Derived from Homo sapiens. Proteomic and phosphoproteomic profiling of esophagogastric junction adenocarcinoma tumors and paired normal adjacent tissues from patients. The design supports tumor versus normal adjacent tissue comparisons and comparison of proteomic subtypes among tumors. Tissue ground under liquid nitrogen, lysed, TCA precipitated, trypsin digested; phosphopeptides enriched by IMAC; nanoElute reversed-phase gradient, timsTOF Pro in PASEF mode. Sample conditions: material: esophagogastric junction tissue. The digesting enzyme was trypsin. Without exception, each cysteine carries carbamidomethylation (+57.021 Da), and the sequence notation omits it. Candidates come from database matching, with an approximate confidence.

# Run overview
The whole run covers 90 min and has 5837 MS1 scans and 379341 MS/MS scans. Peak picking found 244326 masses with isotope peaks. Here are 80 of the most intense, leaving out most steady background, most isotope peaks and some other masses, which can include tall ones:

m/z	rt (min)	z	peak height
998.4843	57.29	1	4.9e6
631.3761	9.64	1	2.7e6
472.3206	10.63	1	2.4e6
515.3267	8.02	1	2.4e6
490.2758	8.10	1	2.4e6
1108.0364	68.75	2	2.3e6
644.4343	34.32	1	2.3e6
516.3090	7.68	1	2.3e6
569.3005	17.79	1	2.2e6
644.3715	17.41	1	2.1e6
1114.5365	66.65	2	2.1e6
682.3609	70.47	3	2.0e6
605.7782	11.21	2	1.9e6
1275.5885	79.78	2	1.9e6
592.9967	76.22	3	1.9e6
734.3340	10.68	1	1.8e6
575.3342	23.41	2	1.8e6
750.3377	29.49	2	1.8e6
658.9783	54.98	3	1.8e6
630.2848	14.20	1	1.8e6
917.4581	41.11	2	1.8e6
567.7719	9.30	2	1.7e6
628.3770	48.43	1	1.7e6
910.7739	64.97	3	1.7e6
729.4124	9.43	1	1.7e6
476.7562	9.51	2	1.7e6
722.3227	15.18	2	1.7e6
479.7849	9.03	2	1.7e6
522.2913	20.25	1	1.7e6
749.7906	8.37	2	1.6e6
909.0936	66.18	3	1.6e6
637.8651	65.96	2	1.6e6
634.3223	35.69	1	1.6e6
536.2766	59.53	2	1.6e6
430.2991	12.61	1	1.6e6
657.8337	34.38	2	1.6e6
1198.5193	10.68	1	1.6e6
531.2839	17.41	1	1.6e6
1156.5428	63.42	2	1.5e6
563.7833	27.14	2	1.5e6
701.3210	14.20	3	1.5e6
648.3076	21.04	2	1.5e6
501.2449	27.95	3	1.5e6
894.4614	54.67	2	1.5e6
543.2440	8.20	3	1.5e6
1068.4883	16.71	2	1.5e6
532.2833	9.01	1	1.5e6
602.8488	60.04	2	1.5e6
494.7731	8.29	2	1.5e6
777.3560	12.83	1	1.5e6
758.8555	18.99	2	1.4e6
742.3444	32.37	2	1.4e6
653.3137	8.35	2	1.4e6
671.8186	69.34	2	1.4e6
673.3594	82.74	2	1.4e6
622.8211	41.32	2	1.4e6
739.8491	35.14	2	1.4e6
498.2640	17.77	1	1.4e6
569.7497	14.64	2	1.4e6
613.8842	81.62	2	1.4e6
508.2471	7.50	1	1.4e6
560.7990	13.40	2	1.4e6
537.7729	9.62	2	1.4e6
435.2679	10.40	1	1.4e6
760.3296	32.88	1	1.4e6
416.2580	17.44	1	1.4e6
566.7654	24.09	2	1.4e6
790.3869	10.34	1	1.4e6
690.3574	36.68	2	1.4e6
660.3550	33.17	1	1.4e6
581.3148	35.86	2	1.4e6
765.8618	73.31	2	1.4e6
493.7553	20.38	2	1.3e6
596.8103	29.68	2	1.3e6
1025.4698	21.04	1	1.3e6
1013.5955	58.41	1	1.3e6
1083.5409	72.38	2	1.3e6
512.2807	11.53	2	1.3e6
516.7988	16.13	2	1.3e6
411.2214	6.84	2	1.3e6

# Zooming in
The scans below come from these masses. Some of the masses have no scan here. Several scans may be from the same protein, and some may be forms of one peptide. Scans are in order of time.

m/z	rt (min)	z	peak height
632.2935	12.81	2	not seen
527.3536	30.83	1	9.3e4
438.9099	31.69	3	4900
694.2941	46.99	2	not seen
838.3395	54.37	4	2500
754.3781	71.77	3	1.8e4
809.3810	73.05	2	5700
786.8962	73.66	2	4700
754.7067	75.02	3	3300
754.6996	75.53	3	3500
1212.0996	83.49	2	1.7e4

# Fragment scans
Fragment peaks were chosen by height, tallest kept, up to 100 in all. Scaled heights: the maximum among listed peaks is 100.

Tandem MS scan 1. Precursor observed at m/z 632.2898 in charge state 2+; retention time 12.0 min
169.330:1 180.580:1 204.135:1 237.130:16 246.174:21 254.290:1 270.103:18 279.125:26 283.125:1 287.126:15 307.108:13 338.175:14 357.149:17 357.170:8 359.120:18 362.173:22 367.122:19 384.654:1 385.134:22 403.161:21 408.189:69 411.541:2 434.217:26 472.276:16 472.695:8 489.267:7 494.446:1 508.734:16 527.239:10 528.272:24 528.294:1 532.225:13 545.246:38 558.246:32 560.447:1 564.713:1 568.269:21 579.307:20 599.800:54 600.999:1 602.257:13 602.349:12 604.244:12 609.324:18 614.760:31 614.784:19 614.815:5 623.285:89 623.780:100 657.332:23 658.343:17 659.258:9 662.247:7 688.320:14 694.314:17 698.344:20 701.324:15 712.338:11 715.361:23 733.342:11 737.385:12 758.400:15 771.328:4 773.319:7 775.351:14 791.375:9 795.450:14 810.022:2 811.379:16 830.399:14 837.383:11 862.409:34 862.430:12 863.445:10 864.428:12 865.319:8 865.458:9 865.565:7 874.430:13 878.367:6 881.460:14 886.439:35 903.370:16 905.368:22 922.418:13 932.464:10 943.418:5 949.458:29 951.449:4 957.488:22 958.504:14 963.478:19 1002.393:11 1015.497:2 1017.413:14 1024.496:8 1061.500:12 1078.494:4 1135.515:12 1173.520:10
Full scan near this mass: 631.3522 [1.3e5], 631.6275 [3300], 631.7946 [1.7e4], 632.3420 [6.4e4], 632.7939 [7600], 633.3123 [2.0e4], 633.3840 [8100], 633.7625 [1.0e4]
Fragment ions: y3 = 408.189 | y4 = 545.246 | y6 = 715.361 | y7 = 862.430 | y8 = 949.458 | y9 = 1078.494 | y10 = 1135.515 | y10++ = 568.269 | y4-H2O = 527.239 | b4-NH3 = 385.134 | b6-H2O = 602.257 | b7-H2O = 701.324 | p-H2O++ = 623.285 | p-NH3++ = 623.780
Top candidate: QGESFAVHTCK
Estimated probability: 99%

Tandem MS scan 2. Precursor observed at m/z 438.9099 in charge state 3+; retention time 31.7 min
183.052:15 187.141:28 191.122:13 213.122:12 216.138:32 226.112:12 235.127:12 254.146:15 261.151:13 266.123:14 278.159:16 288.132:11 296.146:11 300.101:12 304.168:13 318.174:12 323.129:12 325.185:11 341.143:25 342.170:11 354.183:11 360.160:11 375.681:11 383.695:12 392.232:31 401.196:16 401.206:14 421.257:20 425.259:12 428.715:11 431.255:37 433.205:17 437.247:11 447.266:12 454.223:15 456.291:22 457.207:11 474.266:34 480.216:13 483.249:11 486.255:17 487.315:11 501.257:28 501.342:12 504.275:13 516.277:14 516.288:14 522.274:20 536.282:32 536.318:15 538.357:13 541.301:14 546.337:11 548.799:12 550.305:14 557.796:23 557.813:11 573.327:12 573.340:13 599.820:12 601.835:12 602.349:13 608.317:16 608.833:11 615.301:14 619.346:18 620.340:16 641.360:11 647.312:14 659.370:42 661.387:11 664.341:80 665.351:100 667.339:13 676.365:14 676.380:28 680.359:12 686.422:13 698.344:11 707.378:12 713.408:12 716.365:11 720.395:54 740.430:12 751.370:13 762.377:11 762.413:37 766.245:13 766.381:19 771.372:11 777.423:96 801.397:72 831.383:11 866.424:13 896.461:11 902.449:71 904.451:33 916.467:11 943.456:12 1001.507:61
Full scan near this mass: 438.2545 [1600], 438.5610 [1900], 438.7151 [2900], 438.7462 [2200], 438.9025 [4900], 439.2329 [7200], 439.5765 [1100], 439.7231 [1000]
Fragment ions: y3 = 421.257 | y4 = 536.282 | y5 = 664.341 | y6 = 801.397 | y6++ = 401.206 | y7 = 902.449 | y8 = 1001.507 | y8++ = 501.257 | y9++ = 557.796 | y10++ = 608.317 | y5-NH3 = 647.312 | y9-H2O++ = 548.799 | y10-NH3++ = 599.820 | b7-NH3 = 762.413 | int(HQDV) = 480.216
Top candidate: VTIVTHQDVFR
Estimated probability: 99%

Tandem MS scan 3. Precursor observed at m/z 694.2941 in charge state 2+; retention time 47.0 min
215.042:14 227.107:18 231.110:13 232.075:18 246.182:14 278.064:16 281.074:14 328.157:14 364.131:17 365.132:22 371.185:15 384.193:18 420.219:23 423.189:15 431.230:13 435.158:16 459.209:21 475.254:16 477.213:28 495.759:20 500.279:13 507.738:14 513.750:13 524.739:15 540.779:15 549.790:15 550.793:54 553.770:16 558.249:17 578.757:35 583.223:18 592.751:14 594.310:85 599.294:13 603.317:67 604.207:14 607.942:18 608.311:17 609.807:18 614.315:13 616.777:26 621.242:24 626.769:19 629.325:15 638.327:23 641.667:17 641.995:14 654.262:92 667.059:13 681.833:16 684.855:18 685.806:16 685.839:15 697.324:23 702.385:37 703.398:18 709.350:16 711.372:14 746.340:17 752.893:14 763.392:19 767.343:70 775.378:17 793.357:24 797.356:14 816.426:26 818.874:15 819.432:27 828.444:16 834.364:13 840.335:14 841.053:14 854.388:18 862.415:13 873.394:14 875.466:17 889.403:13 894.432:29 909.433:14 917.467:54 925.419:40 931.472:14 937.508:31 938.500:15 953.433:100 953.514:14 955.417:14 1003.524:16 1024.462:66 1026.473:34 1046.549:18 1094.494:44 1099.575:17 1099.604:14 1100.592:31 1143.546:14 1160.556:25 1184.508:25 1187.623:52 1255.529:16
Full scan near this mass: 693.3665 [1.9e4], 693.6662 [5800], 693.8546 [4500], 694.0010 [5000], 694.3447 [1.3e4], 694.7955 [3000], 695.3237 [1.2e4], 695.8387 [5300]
Fragment ions: y3 = 364.131 | y4 = 435.158 | y5 = 621.242 | y10++ = 578.757 | b2 = 232.075 | b6 = 654.262 | b7 = 767.343 | b8 = 953.433 | b8++ = 477.213 | b9 = 1024.462 | b10 = 1184.508 | b10++ = 592.751 | b11 = 1255.529 | y5-NH3 = 604.207
Top candidate: ACDLGHIWACAN
Estimated probability: 98%

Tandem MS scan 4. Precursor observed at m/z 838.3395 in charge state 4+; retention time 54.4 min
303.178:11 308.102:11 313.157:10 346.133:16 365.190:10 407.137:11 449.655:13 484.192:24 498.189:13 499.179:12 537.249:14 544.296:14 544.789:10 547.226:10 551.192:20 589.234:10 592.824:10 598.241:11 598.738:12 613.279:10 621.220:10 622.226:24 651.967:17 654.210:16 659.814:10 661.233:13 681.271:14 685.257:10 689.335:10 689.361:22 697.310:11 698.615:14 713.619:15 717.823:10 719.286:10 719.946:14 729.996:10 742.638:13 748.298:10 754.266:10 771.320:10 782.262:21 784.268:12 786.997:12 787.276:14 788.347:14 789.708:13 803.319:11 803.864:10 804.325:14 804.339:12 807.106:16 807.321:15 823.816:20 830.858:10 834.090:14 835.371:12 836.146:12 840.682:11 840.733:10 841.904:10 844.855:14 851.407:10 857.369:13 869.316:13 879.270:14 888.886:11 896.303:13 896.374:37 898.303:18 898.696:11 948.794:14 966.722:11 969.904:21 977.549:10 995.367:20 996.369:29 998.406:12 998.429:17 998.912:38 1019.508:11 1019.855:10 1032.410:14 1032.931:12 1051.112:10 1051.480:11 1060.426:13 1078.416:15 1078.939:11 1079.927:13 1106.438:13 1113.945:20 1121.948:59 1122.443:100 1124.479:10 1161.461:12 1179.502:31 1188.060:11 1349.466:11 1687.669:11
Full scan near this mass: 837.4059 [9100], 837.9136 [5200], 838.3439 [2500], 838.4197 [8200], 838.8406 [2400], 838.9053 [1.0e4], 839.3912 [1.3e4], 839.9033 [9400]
Fragment ions: y5 = 689.361 | y15++ = 896.374 | y16++ = 969.904 | y17++ = 998.429 | y18++ = 1078.416 | y18+++ = 719.286 | y19++ = 1121.948 | y19+++ = 748.298 | b2 = 308.102 | b4 = 551.192 | b5 = 622.226 | b6 = 782.262 | b7 = 896.303 | b8 = 995.367 | b7-NH3 = 879.270 | a6 = 754.266 | p-NH3++++ = 834.090 | y19++ isotope = 1122.443
Top candidate: FCDQACNVLSCGFDAGDCGQDHFHELYK
Estimated probability: 90%

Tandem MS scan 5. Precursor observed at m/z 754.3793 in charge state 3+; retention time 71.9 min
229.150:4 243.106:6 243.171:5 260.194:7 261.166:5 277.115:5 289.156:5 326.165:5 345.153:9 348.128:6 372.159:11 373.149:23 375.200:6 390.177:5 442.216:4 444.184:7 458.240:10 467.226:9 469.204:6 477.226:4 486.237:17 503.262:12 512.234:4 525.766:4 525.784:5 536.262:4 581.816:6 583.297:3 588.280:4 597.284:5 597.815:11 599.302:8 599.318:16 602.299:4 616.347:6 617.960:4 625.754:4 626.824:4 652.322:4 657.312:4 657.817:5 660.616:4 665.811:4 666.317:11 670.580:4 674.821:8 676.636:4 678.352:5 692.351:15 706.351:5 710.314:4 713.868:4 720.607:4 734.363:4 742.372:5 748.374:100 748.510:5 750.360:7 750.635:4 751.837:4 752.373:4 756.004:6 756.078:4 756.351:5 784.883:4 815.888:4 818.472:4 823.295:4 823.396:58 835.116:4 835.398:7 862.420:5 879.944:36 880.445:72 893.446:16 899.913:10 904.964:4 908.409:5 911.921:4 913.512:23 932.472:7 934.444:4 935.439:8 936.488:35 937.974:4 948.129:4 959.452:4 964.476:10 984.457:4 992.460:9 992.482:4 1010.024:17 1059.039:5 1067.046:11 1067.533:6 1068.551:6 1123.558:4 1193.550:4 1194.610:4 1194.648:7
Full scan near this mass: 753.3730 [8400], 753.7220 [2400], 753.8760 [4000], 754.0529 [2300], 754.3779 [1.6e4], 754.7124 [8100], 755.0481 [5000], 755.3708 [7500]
Fragment ions: y2 = 260.194 | y8 = 913.512 | y9++ = 525.784 | y11++ = 626.824 | y12++ = 692.351 | y14++ = 823.396 | y15++ = 879.944 | y16++ = 936.488 | y17++ = 1010.024 | y18++ = 1067.046 | b2 = 243.106 | b3 = 390.177 | b4 = 503.262 | b5 = 616.347 | b11++ = 674.821 | y2-NH3 = 243.171 | b3-NH3 = 373.149 | b4-NH3 = 486.237 | b5-NH3 = 599.318 | b8-NH3 = 992.460 | b10-H2O = 1193.550 | b11-H2O++ = 665.811 | b11-NH3++ = 666.317 | b16-H2O++ = 935.439 | b17-H2O++ = 992.482 | p-H2O+++ = 748.374 | int(NFL) = 375.200 | int(TNNN) = 444.184 | y15++ isotope = 880.445
Top candidate: QNFLLFDMTTHPLTNNNIK
Estimated probability: 99%

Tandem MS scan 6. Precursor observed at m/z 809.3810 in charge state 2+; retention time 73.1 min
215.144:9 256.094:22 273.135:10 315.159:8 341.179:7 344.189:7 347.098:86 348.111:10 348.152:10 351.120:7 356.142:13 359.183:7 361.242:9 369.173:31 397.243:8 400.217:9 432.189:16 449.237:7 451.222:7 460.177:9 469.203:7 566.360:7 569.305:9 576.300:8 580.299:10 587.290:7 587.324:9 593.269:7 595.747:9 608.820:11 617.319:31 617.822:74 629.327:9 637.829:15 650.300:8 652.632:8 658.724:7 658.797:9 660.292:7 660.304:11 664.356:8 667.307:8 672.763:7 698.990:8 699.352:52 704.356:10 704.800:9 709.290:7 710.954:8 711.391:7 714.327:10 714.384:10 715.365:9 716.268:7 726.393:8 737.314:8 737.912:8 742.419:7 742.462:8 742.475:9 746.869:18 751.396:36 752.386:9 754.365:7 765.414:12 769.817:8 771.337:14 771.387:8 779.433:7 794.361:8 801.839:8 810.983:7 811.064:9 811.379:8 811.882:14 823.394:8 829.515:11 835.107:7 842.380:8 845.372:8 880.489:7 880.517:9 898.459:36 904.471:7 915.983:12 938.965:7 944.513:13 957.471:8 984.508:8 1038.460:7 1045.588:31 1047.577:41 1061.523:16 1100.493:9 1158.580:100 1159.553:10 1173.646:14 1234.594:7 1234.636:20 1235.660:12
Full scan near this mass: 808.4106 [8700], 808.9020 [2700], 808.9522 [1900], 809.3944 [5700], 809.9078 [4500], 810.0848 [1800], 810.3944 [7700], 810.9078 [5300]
Fragment ions: y6 = 664.356 | y7 = 751.396 | y8 = 898.459 | y9 = 1061.523 | y10 = 1158.580 | b3 = 347.098 | b4 = 460.177 | a4 = 432.189 | int(FAE) = 348.152
Top candidate: GECLPYFSFAEVAK
Estimated probability: 90%

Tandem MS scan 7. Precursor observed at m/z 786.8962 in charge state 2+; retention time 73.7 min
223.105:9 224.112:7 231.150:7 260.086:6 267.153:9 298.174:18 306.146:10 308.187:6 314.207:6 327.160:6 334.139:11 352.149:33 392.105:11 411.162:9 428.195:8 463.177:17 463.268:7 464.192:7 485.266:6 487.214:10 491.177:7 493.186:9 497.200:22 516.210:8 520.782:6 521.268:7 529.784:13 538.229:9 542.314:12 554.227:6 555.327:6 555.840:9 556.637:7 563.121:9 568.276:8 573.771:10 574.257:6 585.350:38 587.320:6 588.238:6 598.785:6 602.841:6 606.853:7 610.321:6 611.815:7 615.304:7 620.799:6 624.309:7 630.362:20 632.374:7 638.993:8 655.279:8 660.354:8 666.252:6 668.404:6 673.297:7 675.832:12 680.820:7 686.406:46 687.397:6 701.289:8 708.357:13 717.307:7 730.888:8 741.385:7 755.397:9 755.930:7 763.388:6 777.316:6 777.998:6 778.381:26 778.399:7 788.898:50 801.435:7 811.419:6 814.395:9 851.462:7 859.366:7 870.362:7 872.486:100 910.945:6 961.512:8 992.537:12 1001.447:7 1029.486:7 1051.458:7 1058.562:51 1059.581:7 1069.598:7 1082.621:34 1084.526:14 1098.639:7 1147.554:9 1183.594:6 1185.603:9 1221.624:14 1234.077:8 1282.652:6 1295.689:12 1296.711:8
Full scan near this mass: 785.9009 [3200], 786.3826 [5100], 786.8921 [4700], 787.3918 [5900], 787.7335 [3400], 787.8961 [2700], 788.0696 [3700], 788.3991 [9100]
Fragment ions: y5 = 630.362 | y7 = 872.486 | y9 = 1082.621 | y11 = 1296.711 | b3 = 392.105 | b4 = 491.177 | b7 = 814.395 | y6-H2O = 741.385 | p-NH3++ = 778.381
Top candidate: M[Oxidation]EDVPLLEPLICK
Estimated probability: 99%

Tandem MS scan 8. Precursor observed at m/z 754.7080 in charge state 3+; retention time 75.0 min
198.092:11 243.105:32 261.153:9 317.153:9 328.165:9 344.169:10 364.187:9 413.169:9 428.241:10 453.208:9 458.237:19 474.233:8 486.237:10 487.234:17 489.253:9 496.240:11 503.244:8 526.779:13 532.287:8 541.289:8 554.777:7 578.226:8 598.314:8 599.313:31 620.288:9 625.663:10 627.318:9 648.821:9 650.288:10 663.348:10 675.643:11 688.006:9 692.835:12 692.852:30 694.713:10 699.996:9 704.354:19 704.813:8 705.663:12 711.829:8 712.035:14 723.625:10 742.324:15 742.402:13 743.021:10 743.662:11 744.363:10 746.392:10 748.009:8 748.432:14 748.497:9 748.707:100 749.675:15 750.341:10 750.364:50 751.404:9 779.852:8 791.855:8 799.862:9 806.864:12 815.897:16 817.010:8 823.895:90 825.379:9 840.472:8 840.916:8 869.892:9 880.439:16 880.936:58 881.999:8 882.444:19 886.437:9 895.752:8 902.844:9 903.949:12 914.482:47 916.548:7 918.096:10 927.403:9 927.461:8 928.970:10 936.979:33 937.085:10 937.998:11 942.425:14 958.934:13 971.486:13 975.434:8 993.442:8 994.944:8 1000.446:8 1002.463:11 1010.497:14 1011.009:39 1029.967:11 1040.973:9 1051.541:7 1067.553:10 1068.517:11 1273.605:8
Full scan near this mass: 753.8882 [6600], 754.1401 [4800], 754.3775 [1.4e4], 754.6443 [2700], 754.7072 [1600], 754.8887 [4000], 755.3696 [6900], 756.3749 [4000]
Fragment ions: y6 = 704.354 | y8 = 914.482 | y9 = 1051.541 | y11++ = 627.318 | y12++ = 692.852 | y13++ = 750.364 | y14++ = 823.895 | y15++ = 880.439 | y16++ = 936.979 | y17++ = 1010.497 | y18++ = 1067.553 | b2 = 243.105 | y6-NH3++ = 344.169 | b4-NH3 = 486.237 | b5-NH3 = 599.313 | b6-NH3 = 746.392 | b17-NH3++ = 993.442 | p-H2O+++ = 748.707
Top candidate: QNFLLFDMTTHPLTNN[Deamidated]NIK
Estimated probability: 40%
Other contenders: QNFLLFDMTTHPLTN[Deamidated]NNIK (40%); QNFLLFDMTTHPLTNNN[Deamidated]IK (20%)
Positional isomers that this scan does not fully resolve.

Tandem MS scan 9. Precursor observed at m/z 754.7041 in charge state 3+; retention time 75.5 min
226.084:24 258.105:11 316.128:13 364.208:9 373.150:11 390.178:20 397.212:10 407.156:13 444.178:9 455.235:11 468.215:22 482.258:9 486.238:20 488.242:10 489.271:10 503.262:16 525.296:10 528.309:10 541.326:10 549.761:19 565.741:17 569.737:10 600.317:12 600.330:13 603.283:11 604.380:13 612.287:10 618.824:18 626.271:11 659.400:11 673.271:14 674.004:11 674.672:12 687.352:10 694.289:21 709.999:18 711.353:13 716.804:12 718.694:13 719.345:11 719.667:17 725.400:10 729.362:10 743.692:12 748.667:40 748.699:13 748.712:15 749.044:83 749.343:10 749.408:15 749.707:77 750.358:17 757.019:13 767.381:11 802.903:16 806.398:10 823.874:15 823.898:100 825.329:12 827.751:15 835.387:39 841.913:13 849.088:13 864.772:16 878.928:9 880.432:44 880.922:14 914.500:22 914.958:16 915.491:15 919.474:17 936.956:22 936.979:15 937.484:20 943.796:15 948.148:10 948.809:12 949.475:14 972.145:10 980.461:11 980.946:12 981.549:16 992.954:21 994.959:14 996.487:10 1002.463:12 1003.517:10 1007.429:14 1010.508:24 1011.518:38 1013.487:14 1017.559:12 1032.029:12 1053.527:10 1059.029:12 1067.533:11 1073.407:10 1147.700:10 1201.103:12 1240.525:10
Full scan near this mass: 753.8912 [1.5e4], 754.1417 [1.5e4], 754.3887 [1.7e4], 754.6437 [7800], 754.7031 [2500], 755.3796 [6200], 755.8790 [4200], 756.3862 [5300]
Fragment ions: y4 = 489.271 | y8 = 914.500 | y13++ = 750.358 | y14++ = 823.898 | y15++ = 880.432 | y16++ = 936.979 | y17++ = 1010.508 | y18++ = 1067.533 | b3 = 390.178 | b4 = 503.262 | y11-NH3++ = 618.824 | y18-NH3++ = 1059.029 | b2-NH3 = 226.084 | b3-NH3 = 373.150 | b4-NH3 = 486.238 | b15-NH3++ = 878.928 | b17-H2O++ = 992.954 | p-H2O+++ = 748.712 | p-NH3+++ = 749.044 | y16++ isotope = 937.484
Top candidate: QNFLLFDMTTHPLTNN[Deamidated]NIK
Estimated probability: 50%
Other contenders: QNFLLFDMTTHPLTNNN[Deamidated]IK (30%); QNFLLFDMTTHPLTN[Deamidated]NNIK (5%)
Positional isomers that this scan does not fully resolve.

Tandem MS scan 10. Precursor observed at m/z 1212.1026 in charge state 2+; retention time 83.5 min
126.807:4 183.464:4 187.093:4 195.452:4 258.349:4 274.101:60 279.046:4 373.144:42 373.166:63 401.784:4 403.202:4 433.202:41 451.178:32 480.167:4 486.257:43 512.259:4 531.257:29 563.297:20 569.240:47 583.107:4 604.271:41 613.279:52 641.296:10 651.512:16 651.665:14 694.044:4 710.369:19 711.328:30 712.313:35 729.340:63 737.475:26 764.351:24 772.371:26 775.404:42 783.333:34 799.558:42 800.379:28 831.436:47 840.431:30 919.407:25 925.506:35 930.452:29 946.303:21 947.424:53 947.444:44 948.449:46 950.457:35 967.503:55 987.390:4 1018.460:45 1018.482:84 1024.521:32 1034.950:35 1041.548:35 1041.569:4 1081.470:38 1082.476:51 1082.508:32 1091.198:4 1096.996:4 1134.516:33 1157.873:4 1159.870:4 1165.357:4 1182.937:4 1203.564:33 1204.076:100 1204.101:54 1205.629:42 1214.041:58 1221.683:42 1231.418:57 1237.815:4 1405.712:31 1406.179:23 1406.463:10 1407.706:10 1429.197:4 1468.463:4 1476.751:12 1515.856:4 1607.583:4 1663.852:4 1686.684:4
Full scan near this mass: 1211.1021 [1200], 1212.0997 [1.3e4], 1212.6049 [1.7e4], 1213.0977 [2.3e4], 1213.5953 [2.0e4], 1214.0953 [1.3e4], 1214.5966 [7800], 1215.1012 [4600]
Fragment ions: y6 = 710.369 | y9 = 1082.508 | y12 = 1405.712 | y13 = 1476.751 | b3 = 274.101 | b4 = 373.166 | b5 = 486.257 | b7 = 729.340 | b8 = 800.379 | b9 = 947.444 | b10 = 1018.482 | y8-NH3 = 950.457 | b7-H2O = 711.328 | b7-NH3 = 712.313 | b9 isotope = 948.449
Top candidate: ASDVLENAFAPLLDEQYDLATK
Estimated probability: 90%

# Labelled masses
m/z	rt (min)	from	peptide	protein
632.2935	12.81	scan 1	QGESFAVHTCK	WDR20
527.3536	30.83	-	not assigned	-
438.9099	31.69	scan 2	VTIVTHQDVFR	GNPTAB
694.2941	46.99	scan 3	ACDLGHIWACAN	COA7
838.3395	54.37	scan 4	FCDQACNVLSCGFDAGDCGQDHFHELYK	GNPTAB
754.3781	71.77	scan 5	QNFLLFDMTTHPLTNNNIK	GOLPH3
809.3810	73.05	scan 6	GECLPYFSFAEVAK	GNPTAB
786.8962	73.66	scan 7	M[Oxidation]EDVPLLEPLICK	WDR20
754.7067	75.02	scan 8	QNFLLFDMTTHPLTNN[Deamidated]NIK (site uncertain)	GOLPH3
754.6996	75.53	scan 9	QNFLLFDMTTHPLTNN[Deamidated]NIK (site uncertain)	GOLPH3
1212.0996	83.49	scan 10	ASDVLENAFAPLLDEQYDLATK	GOLPH3

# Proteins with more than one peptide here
- Scans 1 and 7: 2 peptides of WD repeat-containing protein 20 (WDR20, Q8TBZ3). These scans cover residues 195-205 and 517-529 of its 569 residues.
- Scans 2, 4 and 6: 3 peptides of N-acetylglucosamine-1-phosphotransferase subunits alpha/beta (GNPTAB, Q3T906). These scans cover residues 365-375, 518-545 and 560-573 of its 1256 residues.
- Scans 5, 8, 9 and 10: 2 peptides of Golgi phosphoprotein 3 (GOLPH3, Q9H4A6). These scans cover residues 192-210 and 245-266 of its 298 residues.